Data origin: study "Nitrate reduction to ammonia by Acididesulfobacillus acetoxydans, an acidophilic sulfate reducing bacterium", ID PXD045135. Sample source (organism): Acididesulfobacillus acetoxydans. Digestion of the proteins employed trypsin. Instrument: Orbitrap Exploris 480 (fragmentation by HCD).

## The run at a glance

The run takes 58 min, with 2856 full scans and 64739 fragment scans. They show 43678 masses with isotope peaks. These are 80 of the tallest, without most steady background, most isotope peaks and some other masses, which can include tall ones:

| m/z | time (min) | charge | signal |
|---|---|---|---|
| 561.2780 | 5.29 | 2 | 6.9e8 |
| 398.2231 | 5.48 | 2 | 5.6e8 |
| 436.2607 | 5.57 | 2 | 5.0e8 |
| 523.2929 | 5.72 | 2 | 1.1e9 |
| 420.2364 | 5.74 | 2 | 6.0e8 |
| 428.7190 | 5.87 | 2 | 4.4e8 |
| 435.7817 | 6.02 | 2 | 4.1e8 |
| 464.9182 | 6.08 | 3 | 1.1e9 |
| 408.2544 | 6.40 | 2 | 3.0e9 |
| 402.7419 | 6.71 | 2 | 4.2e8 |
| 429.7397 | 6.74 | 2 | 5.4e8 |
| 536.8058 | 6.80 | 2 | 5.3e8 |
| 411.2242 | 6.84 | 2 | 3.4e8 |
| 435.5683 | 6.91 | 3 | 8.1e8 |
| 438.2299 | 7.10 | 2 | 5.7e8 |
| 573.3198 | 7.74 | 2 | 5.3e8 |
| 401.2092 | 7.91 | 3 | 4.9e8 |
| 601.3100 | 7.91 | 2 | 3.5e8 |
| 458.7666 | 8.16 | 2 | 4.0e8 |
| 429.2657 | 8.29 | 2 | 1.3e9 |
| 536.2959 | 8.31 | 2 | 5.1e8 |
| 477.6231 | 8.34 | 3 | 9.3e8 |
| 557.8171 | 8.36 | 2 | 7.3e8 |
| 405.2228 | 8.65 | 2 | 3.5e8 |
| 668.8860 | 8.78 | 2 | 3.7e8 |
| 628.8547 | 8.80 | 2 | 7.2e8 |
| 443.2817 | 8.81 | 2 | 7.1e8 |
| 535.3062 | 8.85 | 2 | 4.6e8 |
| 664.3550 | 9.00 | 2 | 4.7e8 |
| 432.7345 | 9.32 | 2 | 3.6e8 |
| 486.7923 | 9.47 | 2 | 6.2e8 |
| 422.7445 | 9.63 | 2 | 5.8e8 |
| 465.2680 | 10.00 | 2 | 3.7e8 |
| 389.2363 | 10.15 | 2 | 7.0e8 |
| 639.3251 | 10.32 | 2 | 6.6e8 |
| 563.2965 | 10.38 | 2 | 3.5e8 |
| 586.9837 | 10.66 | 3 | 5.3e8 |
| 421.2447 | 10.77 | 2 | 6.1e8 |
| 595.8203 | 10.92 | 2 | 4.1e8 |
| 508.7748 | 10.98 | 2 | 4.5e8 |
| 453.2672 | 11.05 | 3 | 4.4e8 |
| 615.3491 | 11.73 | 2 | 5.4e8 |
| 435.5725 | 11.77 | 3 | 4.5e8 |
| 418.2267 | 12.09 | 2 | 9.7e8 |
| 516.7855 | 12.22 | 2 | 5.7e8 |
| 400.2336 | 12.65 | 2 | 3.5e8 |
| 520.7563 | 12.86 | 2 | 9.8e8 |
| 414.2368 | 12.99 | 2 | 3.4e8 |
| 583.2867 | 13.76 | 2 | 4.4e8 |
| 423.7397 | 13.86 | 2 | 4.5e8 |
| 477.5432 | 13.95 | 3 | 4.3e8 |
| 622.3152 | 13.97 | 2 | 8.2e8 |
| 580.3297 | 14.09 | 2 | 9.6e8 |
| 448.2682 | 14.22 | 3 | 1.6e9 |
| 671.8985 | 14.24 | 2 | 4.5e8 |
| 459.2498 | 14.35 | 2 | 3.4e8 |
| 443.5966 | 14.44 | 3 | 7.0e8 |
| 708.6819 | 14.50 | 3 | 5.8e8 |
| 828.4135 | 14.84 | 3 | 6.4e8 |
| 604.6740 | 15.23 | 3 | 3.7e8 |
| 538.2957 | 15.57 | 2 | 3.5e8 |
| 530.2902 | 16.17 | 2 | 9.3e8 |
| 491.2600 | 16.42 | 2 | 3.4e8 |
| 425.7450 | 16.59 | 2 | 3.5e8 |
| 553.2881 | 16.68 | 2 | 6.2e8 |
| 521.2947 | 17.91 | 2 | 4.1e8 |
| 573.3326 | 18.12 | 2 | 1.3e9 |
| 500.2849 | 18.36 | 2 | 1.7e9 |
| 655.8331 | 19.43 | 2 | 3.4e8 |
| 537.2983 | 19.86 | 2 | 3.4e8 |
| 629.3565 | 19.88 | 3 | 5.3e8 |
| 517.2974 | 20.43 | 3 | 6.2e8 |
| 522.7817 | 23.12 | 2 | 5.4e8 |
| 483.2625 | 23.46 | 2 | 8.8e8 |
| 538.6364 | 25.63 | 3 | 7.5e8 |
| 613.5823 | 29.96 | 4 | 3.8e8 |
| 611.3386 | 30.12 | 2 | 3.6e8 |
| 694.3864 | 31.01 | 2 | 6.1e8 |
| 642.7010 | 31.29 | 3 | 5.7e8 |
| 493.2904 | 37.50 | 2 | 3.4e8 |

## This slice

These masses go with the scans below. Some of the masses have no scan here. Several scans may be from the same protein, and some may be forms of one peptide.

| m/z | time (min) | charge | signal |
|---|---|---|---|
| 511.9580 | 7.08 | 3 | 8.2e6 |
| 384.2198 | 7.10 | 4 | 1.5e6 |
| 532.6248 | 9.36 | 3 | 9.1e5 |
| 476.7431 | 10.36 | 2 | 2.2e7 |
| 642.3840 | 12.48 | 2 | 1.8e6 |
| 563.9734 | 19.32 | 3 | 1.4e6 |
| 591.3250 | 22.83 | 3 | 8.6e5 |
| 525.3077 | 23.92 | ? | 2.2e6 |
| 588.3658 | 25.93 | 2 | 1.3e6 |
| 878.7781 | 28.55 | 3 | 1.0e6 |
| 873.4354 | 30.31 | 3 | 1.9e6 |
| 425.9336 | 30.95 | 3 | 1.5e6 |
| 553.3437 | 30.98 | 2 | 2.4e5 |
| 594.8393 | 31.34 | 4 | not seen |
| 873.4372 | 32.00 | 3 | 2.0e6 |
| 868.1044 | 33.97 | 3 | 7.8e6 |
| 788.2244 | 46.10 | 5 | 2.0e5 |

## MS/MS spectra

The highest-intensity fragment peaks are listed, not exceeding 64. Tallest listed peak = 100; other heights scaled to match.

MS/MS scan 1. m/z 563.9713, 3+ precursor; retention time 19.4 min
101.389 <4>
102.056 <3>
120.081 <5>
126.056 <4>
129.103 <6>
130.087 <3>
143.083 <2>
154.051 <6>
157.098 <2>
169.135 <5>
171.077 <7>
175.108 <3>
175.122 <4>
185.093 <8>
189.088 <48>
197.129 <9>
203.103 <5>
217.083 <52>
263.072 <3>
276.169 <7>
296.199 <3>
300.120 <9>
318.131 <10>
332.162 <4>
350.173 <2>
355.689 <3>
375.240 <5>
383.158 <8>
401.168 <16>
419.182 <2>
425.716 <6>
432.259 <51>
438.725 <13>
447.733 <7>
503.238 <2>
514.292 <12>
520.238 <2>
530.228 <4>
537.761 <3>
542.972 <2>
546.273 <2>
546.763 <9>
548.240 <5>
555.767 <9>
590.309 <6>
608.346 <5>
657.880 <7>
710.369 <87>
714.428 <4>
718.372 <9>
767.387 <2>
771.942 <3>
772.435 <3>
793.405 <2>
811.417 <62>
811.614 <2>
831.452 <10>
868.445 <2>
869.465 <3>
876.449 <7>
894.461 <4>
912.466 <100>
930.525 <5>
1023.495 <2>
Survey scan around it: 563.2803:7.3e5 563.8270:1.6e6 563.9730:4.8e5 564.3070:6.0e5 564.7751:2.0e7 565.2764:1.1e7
Assignments:
m/z 175.122: y1 +R
m/z 608.346: y10 2+
m/z 657.880: y11 2+ +V
m/z 714.428: y12 2+ +L
m/z 771.942: y13 2+ +D
m/z 263.072: b2 +M[Oxidation]D
m/z 102.056: Imm-E
Hits:
  M[Oxidation]DLVNSKELLERAR (prob. 90%)
Another precursor seems to contribute: SETTFMGVTR (2+), giving b2 217.083, y2 276.169, b3 318.131, y3 375.240, b4 419.182, y4 432.259, y6 710.369, y7 811.417, y8 912.466

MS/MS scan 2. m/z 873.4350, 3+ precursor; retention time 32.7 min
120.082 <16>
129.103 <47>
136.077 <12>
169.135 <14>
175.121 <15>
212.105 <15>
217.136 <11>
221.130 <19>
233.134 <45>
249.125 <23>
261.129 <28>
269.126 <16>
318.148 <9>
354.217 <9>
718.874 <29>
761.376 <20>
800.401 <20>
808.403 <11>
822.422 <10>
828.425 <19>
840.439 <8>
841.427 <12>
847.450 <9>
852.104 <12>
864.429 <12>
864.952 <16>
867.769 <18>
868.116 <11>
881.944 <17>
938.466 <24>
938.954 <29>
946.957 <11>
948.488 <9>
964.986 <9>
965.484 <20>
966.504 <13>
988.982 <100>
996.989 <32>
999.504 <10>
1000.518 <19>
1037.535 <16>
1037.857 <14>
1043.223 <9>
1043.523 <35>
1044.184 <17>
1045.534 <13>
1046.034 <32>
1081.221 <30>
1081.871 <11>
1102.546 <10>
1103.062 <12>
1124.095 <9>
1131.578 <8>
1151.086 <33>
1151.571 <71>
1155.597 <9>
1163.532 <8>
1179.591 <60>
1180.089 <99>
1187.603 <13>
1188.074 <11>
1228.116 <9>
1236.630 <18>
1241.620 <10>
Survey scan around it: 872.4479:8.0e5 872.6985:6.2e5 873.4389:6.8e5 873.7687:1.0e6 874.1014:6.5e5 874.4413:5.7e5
Assignments:
m/z 175.121: y1 +R
m/z 718.874: y12 2+
m/z 800.401: y13 2+ +Y
m/z 938.466: y15 2+ +EF
m/z 988.982: y16 2+ +T
m/z 1045.534: y17 2+ +I
m/z 1102.546: y18 2+ +N
m/z 1151.086: y19 2+ +P
m/z 1179.591: y20 2+ +G
m/z 261.129: b2 +M[Oxidation]L
m/z 318.148: b3 +G
m/z 233.134: a2
m/z 852.104: precursor-CH4SO 3+
m/z 867.769: precursor-NH3 3+
m/z 269.126: int. GPN
m/z 120.082: Imm-F
m/z 136.077: Imm-Y
m/z 1046.034: y17 2+ 13C
m/z 1180.089: y20 2+ 13C
Hits:
  M[Oxidation]LGPNITEFYPEEMPNLPPRTR (prob. 90%)

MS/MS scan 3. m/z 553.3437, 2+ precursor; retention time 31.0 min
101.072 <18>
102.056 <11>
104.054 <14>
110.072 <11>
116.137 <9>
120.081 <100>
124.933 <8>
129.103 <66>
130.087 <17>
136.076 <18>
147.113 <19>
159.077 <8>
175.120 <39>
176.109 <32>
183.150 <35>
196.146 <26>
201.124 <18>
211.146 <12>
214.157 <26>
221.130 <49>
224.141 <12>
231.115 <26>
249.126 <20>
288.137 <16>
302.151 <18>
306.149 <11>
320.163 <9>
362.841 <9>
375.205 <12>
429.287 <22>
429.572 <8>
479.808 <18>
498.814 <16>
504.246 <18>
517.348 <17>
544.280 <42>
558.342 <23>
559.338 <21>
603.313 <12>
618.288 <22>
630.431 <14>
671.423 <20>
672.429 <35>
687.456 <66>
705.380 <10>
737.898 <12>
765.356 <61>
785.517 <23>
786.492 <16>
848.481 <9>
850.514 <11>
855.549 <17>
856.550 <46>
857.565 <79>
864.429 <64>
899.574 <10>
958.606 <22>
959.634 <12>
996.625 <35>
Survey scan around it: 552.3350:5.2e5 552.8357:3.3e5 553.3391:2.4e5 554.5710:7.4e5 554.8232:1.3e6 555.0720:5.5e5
Assignments:
m/z 175.120: y1 +R
m/z 517.348: y4 +TLK
m/z 630.431: y5 +I
m/z 687.456: y6 +G
m/z 857.565: y8 +GL
m/z 429.287: y8 2+
m/z 958.606: y9 +T
m/z 479.808: y9 2+
m/z 249.126: b2 +FT
m/z 306.149: b3 +G
m/z 231.115: b2-H2O
m/z 288.137: b3-H2O
m/z 221.130: a2
m/z 120.081: Imm-F
Hits:
  FTGLGITLKR (prob. 99%)

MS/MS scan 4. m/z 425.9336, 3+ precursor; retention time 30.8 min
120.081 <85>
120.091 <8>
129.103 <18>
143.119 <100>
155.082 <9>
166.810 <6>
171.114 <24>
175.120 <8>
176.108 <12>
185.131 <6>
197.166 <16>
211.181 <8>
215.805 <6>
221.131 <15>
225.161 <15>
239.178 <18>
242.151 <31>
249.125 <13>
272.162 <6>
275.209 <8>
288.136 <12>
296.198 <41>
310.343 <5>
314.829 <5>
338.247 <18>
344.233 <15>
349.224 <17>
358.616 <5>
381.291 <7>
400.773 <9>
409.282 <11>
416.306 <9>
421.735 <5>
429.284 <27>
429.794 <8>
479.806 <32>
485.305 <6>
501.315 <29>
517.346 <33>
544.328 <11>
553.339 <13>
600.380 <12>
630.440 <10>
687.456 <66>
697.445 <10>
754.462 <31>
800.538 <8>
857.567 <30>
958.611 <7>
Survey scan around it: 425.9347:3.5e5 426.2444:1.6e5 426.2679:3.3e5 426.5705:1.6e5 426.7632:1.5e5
Relative to scan 3, this peptide measures about 170.11 Da heavier. The peaks in common include that scan's y1, y4, y5, y6, y8, y8 2+, y9 and y9 2+.
Assignments:
m/z 175.120: y1 +R
m/z 416.306: y3 +LK
m/z 517.346: y4 +T
m/z 630.440: y5 +I
m/z 687.456: y6 +G
m/z 344.233: y6 2+
m/z 800.538: y7 +L
m/z 400.773: y7 2+
m/z 857.567: y8 +G
m/z 429.284: y8 2+
m/z 958.611: y9 +T
m/z 479.806: y9 2+
m/z 553.339: y10 2+ +F
m/z 171.114: b2 +GL
m/z 544.328: y10-H2O 2+
m/z 143.119: a2
m/z 221.131: int. FT-CO
m/z 249.125: int. FT
m/z 272.162: int. TGL
m/z 120.081: Imm-F
Hits:
  GLFTGLGITLKR (prob. 99%)

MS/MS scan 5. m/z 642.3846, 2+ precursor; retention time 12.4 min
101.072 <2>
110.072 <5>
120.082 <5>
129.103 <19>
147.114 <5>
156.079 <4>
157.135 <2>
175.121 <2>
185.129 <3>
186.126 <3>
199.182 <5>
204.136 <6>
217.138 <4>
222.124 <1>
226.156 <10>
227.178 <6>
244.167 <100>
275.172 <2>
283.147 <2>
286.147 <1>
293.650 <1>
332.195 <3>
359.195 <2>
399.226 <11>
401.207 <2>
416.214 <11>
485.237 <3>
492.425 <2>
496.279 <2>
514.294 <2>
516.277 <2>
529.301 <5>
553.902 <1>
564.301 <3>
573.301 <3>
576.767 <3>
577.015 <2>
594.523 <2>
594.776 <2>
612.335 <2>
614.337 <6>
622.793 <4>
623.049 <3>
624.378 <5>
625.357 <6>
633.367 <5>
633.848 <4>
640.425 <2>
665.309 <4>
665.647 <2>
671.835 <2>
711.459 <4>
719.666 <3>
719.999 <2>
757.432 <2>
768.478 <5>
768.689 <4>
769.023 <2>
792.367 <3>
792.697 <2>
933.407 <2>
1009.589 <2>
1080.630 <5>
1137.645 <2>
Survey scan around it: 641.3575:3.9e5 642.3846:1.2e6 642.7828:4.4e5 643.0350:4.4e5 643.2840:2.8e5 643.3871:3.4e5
Assignments:
m/z 147.114: y1 +K
m/z 204.136: y2 +G
m/z 275.172: y3 +A
m/z 332.195: y4 +G
m/z 516.277: y6 +PS
m/z 573.301: y7 +G
m/z 757.432: y9 +LA
m/z 640.425: b6
m/z 711.459: b7 +A
m/z 768.478: b8 +G
m/z 1009.589: b11 +PSG
m/z 1080.630: b12 +A
m/z 1137.645: b13 +G
m/z 129.103: y1-H2O
m/z 186.126: y2-H2O
m/z 633.367: precursor-H2O 2+
Hits:
  GRITVLAGPSGAGK (prob. 90%)

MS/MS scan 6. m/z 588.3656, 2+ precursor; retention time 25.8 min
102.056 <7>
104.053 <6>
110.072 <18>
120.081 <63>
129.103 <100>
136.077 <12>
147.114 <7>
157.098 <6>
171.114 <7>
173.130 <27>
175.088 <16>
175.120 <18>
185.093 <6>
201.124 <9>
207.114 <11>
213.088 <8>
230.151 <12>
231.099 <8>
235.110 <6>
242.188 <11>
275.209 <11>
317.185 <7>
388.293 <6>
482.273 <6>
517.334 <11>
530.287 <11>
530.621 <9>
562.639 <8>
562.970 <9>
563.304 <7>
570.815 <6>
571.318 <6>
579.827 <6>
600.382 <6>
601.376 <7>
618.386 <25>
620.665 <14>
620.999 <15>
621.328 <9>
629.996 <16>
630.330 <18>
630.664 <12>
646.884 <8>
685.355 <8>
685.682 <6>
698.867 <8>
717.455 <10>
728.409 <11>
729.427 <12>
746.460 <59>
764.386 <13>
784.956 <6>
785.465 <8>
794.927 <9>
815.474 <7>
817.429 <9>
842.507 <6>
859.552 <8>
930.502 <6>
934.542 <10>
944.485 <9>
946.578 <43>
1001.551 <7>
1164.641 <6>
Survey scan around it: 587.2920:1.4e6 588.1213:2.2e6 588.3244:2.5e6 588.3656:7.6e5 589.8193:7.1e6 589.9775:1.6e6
Assignments:
m/z 175.120: y1 +R
m/z 746.460: y6
m/z 859.552: y7 +I
m/z 946.578: y8 +S
m/z 230.151: b2 +TK
m/z 317.185: b3 +S
m/z 729.427: y6-NH3
m/z 120.081: Imm-F
Hits:
  TKSIPLFTLR (prob. 65%)
  none of these (prob. 35%)

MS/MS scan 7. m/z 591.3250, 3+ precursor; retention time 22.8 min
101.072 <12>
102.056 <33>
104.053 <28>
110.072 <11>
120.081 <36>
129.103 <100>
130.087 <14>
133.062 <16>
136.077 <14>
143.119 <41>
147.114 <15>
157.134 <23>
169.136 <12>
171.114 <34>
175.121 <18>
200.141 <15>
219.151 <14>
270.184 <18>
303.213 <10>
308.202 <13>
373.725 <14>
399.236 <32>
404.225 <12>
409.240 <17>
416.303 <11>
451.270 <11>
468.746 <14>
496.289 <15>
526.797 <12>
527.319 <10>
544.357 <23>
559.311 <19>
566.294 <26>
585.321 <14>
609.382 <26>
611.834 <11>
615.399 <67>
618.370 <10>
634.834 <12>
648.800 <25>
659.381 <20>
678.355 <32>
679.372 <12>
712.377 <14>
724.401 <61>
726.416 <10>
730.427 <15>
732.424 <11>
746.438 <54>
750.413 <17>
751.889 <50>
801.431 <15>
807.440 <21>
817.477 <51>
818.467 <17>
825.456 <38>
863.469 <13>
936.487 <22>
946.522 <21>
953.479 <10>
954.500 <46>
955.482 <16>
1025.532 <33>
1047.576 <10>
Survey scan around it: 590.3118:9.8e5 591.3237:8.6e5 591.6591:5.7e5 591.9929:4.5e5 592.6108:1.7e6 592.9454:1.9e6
Assignments:
m/z 712.377: y6
m/z 825.456: y7 +I
m/z 526.797: y9 2+ +VQ
m/z 634.834: y11 2+ +TD
m/z 678.355: y12 2+ +S
m/z 751.889: y13 2+ +F
m/z 801.431: y14 2+ +V
m/z 171.114: b2 +GL
m/z 270.184: b3 +V
m/z 807.440: y7-H2O
m/z 404.225: y7-H2O 2+
m/z 936.487: y8-NH3
m/z 468.746: y8-NH3 2+
m/z 399.236: b4-H2O
m/z 143.119: a2
m/z 585.321: precursor-H2O 3+
m/z 101.072: Imm-Q
m/z 110.072: Imm-H
m/z 120.081: Imm-F
Hits:
  GLVFSTDVQIHKQGKD (prob. 90%)
Another precursor seems to contribute: RIEPLDTEAMAQIRK (3+), giving y1 147.114, y2 303.213, y3 416.303, b4 496.289, y4 544.357, y5 615.399, b6 724.401, y6 746.438, y7 817.477, y8 946.522, b8 954.500, b9 1025.532

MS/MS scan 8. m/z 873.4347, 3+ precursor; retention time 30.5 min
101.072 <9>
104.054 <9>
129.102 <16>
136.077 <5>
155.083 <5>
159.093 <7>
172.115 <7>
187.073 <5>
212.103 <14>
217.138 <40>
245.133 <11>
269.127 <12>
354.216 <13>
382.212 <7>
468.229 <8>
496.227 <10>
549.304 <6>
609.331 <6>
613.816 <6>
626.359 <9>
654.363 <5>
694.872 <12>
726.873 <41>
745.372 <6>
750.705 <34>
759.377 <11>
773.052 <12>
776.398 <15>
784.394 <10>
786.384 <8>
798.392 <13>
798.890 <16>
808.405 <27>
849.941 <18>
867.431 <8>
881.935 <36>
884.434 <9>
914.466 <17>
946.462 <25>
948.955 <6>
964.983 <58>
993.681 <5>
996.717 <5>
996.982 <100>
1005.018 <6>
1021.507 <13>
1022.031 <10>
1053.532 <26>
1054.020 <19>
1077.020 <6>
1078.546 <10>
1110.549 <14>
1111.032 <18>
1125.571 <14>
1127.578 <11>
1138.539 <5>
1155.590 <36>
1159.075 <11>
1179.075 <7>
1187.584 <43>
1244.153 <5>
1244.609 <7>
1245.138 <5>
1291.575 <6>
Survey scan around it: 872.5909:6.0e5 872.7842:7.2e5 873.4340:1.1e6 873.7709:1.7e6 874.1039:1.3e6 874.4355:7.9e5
Assignments:
m/z 549.304: y9 2+
m/z 613.816: y10 2+ +E
m/z 726.873: y12 2+ +PE
m/z 808.405: y13 2+ +Y
m/z 881.935: y14 2+ +F
m/z 946.462: y15 2+ +E
m/z 996.982: y16 2+ +T
m/z 1053.532: y17 2+ +I
m/z 1110.549: y18 2+ +N
m/z 1159.075: y19 2+ +P
m/z 773.052: y19 3+
m/z 1187.584: y20 2+ +G
m/z 245.133: b2 +ML
m/z 694.872: y12-CH4SO 2+
m/z 849.941: y14-CH4SO 2+
m/z 914.466: y15-CH4SO 2+
m/z 964.983: y16-CH4SO 2+
m/z 1078.546: y18-CH4SO 2+
m/z 1155.590: y20-CH4SO 2+
m/z 1179.075: y20-NH3 2+
m/z 496.227: b5-NH3
m/z 217.138: a2
m/z 867.431: precursor-H2O 3+
m/z 155.083: int. GP
m/z 212.103: int. PN
m/z 269.127: int. GPN
m/z 382.212: int. LGPN
m/z 104.054: Imm-M
m/z 136.077: Imm-Y
Hits:
  MLGPNITEFYPEEM[Oxidation]PNLPPRTR (prob. 99%)

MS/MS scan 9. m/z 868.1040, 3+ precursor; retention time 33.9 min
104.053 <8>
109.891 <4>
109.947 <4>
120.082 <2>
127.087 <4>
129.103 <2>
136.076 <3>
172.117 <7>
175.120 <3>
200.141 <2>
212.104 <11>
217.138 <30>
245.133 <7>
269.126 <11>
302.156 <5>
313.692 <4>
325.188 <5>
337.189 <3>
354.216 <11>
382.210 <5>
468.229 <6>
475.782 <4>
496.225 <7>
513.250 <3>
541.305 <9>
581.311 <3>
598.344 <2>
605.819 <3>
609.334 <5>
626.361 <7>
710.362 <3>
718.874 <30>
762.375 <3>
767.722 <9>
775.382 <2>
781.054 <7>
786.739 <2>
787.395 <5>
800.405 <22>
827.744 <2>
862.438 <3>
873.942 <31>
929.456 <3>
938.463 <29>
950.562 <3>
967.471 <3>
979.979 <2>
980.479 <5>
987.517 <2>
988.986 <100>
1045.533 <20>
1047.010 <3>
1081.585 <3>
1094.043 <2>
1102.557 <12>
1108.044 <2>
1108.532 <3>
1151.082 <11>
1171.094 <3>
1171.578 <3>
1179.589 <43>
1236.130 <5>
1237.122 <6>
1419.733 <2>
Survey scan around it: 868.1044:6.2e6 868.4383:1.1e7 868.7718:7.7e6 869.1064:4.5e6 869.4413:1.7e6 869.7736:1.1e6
Compared with scan 8, the neutral mass is about 15.99 Da lighter. Shared peaks include scan 8's b2. Shifted by that mass, divided by the ion's charge: that scan's y9 2+ to 541.305, y10 2+ to 605.819, y12 2+ to 718.874, y13 2+ to 800.405, y14 2+ to 873.942.
Assignments:
m/z 175.120: y1 +R
m/z 313.692: y5 2+
m/z 950.562: y8 +PNL
m/z 475.782: y8 2+
m/z 541.305: y9 2+ +M
m/z 605.819: y10 2+ +E
m/z 718.874: y12 2+ +PE
m/z 800.405: y13 2+ +Y
m/z 873.942: y14 2+ +F
m/z 938.463: y15 2+ +E
m/z 988.986: y16 2+ +T
m/z 1045.533: y17 2+ +I
m/z 1102.557: y18 2+ +N
m/z 1151.082: y19 2+ +P
m/z 767.722: y19 3+
m/z 1179.589: y20 2+ +G
m/z 1236.130: y21 2+ +L
m/z 245.133: b2 +ML
m/z 302.156: b3 +G
m/z 513.250: b5 +PN
m/z 929.456: y15-H2O 2+
m/z 979.979: y16-H2O 2+
m/z 980.479: y16-NH3 2+
m/z 1094.043: y18-NH3 2+
m/z 496.225: b5-NH3
m/z 710.362: b7-NH3
m/z 217.138: a2
m/z 862.438: precursor-NH3 3+
m/z 212.104: int. PN
m/z 269.126: int. GPN
m/z 325.188: int. PNI
m/z 382.210: int. LGPN
m/z 104.053: Imm-M
m/z 120.082: Imm-F
m/z 136.076: Imm-Y
Hits:
  MLGPNITEFYPEEMPNLPPRTR (prob. 99%)

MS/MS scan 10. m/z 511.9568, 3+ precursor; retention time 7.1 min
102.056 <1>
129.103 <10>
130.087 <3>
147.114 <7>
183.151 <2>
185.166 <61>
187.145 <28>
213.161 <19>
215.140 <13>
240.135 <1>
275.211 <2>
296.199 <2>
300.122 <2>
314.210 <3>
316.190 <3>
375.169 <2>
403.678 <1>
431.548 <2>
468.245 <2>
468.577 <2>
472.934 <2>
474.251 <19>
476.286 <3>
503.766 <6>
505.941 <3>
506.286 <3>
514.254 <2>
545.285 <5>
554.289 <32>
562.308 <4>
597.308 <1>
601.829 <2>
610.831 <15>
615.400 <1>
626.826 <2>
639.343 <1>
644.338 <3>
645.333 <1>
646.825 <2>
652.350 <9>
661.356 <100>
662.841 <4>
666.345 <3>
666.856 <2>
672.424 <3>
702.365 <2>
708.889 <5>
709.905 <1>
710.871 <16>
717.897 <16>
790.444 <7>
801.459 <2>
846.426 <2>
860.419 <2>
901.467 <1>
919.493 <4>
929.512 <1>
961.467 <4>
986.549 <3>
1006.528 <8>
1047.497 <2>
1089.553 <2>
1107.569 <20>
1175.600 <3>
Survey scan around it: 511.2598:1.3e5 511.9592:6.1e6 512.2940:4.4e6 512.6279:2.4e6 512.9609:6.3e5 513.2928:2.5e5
Assignments:
m/z 147.114: y1 +K
m/z 275.211: y2 +K
m/z 476.286: y4 +SN
m/z 790.444: y7 +KGE
m/z 919.493: y8 +E
m/z 1006.528: y9 +S
m/z 503.766: y9 2+
m/z 1107.569: y10 +T
m/z 554.289: y10 2+
m/z 610.831: y11 2+ +I
m/z 661.356: y12 2+ +T
m/z 717.897: y13 2+ +I
m/z 213.161: b2 +VI
m/z 314.210: b3 +T
m/z 129.103: y1-H2O
m/z 130.087: y1-NH3
m/z 644.338: y6-H2O
m/z 645.333: y6-NH3
m/z 901.467: y8-H2O
m/z 1089.553: y10-H2O
m/z 545.285: y10-H2O 2+
m/z 601.829: y11-H2O 2+
m/z 652.350: y12-H2O 2+
m/z 708.889: y13-H2O 2+
m/z 296.199: b3-H2O
m/z 185.166: a2
m/z 506.286: precursor-NH3 3+
m/z 187.145: int. IT-CO
m/z 215.140: int. IT
m/z 316.190: int. TIT
m/z 102.056: Imm-E
Hits:
  VITITSEKGESNKK (prob. 99%)
Another precursor seems to contribute: LPAEHGQEGAQLRK (3+), giving y5 615.400, y6 672.424, y7 801.459, y9 986.549

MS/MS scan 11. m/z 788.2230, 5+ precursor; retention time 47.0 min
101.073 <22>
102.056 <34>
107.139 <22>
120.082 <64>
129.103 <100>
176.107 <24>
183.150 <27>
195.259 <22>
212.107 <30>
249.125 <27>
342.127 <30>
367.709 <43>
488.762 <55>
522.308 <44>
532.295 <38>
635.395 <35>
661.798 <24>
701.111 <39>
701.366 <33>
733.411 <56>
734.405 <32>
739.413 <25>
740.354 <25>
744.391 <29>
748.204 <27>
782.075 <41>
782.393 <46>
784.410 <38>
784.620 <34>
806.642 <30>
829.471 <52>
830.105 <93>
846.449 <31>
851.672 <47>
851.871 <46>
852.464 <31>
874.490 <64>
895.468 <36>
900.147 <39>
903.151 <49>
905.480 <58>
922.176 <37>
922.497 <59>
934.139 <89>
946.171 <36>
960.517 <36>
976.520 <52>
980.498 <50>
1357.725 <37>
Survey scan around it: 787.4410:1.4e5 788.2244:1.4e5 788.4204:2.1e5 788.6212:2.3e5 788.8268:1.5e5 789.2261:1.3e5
Assignments: none
Hits: unassigned

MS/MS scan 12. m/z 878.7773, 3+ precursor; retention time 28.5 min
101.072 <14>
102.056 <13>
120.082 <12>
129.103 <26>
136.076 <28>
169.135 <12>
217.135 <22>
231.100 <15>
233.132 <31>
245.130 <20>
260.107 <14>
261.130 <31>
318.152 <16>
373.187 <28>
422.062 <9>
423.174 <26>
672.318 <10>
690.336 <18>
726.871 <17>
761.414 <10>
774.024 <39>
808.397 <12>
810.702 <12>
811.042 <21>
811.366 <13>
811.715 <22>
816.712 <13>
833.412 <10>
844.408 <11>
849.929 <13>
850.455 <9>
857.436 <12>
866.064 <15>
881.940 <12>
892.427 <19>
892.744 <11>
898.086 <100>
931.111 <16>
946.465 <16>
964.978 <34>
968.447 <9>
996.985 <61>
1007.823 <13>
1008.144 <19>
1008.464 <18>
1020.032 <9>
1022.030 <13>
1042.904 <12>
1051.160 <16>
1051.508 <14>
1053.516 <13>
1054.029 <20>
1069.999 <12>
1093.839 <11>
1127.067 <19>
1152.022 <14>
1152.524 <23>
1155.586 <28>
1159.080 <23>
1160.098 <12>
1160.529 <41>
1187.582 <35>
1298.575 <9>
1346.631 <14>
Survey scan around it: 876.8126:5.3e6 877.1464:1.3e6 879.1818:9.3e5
Against scan 2, the neutral mass is about 16.03 Da heavier. Recurring here: that scan's b2 and b3. Shifted by that mass, divided by the ion's charge: that scan's y12 2+ to 726.871, y13 2+ to 808.397, y15 2+ to 946.465, y16 2+ to 996.985, y19 2+ to 1159.080.
Assignments:
m/z 726.871: y12 2+
m/z 808.397: y13 2+ +Y
m/z 881.940: y14 2+ +F
m/z 946.465: y15 2+ +E
m/z 996.985: y16 2+ +T
m/z 1053.516: y17 2+ +I
m/z 1159.080: y19 2+ +PN
m/z 1187.582: y20 2+ +G
m/z 261.130: b2 +M[Oxidation]L
m/z 318.152: b3 +G
m/z 1155.586: y20-CH4SO 2+
m/z 233.132: a2
m/z 857.436: precursor-CH4SO 3+
m/z 102.056: Imm-E
m/z 120.082: Imm-F
m/z 136.076: Imm-Y
Hits:
  M[Oxidation]LGPNITEFYPEEM[Oxidation]PNLPPRTR (prob. 90%)

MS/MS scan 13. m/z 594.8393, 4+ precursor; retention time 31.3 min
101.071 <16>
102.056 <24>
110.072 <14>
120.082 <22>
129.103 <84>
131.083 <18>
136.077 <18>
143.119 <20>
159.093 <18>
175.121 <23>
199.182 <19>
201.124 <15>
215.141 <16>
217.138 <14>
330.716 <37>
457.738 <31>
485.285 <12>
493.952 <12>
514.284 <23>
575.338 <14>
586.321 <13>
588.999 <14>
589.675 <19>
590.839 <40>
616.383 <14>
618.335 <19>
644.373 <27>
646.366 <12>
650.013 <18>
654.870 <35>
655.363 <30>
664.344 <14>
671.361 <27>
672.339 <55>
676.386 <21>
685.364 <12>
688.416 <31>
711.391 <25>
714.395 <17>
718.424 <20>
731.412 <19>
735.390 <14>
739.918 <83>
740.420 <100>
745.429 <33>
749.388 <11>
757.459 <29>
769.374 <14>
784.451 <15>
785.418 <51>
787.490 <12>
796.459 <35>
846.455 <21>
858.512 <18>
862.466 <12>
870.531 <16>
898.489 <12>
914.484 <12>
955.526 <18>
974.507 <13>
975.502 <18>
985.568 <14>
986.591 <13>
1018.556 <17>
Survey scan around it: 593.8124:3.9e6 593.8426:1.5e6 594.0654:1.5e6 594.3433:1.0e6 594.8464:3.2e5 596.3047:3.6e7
Assignments:
m/z 175.121: y1 +R
m/z 590.839: y9 2+
m/z 654.870: y10 2+ +Q
m/z 711.391: y11 2+ +I
m/z 739.918: y12 2+ +G
m/z 796.459: y13 2+ +L
m/z 672.339: b6
m/z 785.418: b7 +L
m/z 898.489: b8 +L
m/z 955.526: b9 +G
m/z 514.284: y4-H2O
m/z 671.361: y5-NH3
m/z 731.412: y12-NH3 2+
m/z 101.071: Imm-Q
m/z 102.056: Imm-E
m/z 110.072: Imm-H
m/z 136.077: Imm-Y
m/z 740.420: y12 2+ 13C
Hits:
  VRDTAELLGIQHLLERPPYR (prob. 90%)

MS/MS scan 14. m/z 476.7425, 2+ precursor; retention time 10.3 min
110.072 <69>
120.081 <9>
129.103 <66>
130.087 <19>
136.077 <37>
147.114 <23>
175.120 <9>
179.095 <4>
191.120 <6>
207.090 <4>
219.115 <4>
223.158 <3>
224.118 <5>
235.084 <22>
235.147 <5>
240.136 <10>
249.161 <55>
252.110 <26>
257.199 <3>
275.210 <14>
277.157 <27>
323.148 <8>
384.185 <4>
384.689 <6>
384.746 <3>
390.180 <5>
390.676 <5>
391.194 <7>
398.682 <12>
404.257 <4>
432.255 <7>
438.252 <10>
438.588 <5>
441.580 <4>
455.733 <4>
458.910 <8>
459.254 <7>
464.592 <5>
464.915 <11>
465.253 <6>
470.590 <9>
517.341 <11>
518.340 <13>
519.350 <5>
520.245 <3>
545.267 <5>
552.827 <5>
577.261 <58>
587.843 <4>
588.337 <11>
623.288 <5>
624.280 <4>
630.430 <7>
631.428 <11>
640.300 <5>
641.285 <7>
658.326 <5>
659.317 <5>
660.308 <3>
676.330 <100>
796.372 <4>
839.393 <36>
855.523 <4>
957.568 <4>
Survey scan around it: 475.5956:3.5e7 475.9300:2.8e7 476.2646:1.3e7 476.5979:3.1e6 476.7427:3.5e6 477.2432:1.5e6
Assignments:
m/z 175.120: y1 +R
m/z 391.194: y3 +SE
m/z 520.245: y4 +E
m/z 577.261: y5 +G
m/z 676.330: y6 +V
m/z 839.393: y7 +Y
m/z 277.157: b2 +IY
m/z 252.110: y4-NH3 2+
m/z 658.326: y6-H2O
m/z 249.161: a2
m/z 136.077: Imm-Y
Hits:
  IYVGESER (prob. 99%)

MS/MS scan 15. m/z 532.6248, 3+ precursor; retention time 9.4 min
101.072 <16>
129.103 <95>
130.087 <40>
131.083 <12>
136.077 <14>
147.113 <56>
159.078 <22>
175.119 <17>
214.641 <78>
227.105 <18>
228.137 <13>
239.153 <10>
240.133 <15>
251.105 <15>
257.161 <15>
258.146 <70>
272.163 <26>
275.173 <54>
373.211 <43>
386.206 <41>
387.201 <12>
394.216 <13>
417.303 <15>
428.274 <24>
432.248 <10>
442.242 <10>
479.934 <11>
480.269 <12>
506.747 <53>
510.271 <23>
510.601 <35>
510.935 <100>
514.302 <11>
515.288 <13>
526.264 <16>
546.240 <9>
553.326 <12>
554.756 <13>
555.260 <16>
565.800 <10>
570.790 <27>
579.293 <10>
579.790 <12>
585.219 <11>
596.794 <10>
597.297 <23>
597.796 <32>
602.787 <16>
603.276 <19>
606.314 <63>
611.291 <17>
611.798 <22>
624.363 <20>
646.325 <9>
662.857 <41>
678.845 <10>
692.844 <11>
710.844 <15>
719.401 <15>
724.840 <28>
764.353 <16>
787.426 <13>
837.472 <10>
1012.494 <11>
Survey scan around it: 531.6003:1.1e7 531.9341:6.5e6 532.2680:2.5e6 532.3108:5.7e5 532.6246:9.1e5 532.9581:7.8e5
Assignments:
m/z 175.119: y1 +R
m/z 428.274: y3 +PR
m/z 214.641: y3 2+
m/z 1012.494: y8
m/z 506.747: y8 2+
m/z 570.790: y9 2+ +K
m/z 606.314: y10 2+ +A
m/z 662.857: y11 2+ +L
m/z 442.242: y11 3+
m/z 719.401: y12 2+ +L
m/z 479.934: y12 3+
m/z 159.078: b2 +SA
m/z 272.163: b3 +L
m/z 597.297: y10-H2O 2+
m/z 597.796: y10-NH3 2+
m/z 131.083: a2
m/z 585.219: int. PEEND
m/z 480.269: y12 3+ 13C
Hits:
  SALLAKPEENDPRR (prob. 99%)

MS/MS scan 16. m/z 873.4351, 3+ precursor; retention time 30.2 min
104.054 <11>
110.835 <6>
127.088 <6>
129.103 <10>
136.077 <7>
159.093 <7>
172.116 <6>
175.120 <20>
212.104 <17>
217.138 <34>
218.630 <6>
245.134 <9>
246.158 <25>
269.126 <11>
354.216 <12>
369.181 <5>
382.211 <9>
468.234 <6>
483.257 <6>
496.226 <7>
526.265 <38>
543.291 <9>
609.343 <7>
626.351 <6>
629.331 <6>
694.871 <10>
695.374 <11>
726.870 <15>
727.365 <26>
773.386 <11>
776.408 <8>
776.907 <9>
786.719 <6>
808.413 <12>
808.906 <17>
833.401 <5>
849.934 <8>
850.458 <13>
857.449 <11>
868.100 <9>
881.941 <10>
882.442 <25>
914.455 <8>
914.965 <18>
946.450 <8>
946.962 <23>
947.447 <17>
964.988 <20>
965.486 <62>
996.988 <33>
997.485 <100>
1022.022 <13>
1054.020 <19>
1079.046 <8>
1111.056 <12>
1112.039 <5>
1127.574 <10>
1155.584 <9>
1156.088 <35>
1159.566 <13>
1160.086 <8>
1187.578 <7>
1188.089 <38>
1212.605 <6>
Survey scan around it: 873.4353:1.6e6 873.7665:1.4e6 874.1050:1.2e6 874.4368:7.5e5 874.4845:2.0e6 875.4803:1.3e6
The same precursor as scan 8 and at about the same time. Shared peaks include scan 8's b2, y12 2+, y13 2+, y14 2+, y15 2+, y16 2+ and y20 2+.
Assignments:
m/z 175.120: y1 +R
m/z 726.870: y12 2+
m/z 808.413: y13 2+ +Y
m/z 881.941: y14 2+ +F
m/z 946.450: y15 2+ +E
m/z 996.988: y16 2+ +T
m/z 1187.578: y20 2+
m/z 245.134: b2 +ML
m/z 609.343: y5-NH3
m/z 694.871: y12-CH4SO 2+
m/z 776.408: y13-CH4SO 2+
m/z 849.934: y14-CH4SO 2+
m/z 964.988: y16-CH4SO 2+
m/z 1155.584: y20-CH4SO 2+
m/z 496.226: b5-NH3
m/z 217.138: a2
m/z 104.054: Imm-M
m/z 136.077: Imm-Y
m/z 695.374: y12-CH4SO 2+ 13C
m/z 727.365: y12 2+ 13C
m/z 776.907: y13-CH4SO 2+ 13C
Hits:
  MLGPNITEFYPEEM[Oxidation]PNLPPRTR (prob. 90%)

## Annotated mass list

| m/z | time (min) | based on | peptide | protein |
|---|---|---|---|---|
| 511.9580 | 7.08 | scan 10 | VITITSEKGESNKK | nuoI |
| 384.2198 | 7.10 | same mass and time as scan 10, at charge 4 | VITITSEKGESNKK | nuoI |
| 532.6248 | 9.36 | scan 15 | SALLAKPEENDPRR | D-tagatose-1,6-bisphosphate aldolase subunit GatY (A0A8S0W2R3) |
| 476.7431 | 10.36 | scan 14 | IYVGESER | Uncharacterized ACR, COG1993 (A0A8S0WYD9) |
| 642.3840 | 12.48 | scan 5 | GRITVLAGPSGAGK | rsgA |
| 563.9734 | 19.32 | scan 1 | M[Oxidation]DLVNSKELLERAR | D-tagatose-1,6-bisphosphate aldolase subunit GatY (A0A8S0W2R3) |
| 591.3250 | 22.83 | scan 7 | GLVFSTDVQIHKQGKD | Uncharacterized ACR, COG1993 (A0A8S0WYD9) |
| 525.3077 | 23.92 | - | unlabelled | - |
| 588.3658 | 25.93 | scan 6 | TKSIPLFTLR (uncertain) | ABC transporter (A0A8S0X4A8), if the peptide is right |
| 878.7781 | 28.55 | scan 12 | M[Oxidation]LGPNITEFYPEEM[Oxidation]PNLPPRTR | nuoI |
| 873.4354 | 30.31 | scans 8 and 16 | MLGPNITEFYPEEM[Oxidation]PNLPPRTR | nuoI |
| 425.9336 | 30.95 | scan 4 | GLFTGLGITLKR | nuoI |
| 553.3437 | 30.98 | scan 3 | FTGLGITLKR | nuoI |
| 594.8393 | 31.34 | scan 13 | VRDTAELLGIQHLLERPPYR | ABC transporter (A0A8S0X4A8) |
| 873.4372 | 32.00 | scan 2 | M[Oxidation]LGPNITEFYPEEMPNLPPRTR | nuoI |
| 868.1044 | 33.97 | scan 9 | MLGPNITEFYPEEMPNLPPRTR | nuoI |
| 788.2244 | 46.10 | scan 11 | unlabelled | - |

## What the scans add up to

- Scans 1 and 15: 2 peptides of D-tagatose-1,6-bisphosphate aldolase subunit GatY (DEACI_1561, A0A8S0W2R3). These scans cover residues 1-14 and 245-258 of its 284 residues.
- Scans 2, 3, 4, 8, 9, 10, 12 and 16: 4 peptides of NADH-quinone oxidoreductase subunit I (nuoI, A0A8S0W9L9). These scans cover residues 5-38 and 62-75 of its 136 residues.
- Scans 7 and 14: 2 peptides of Uncharacterized ACR, COG1993 (DEACI_2098, A0A8S0WYD9). These scans cover residues 10-17 and 93-108 of its 108 residues.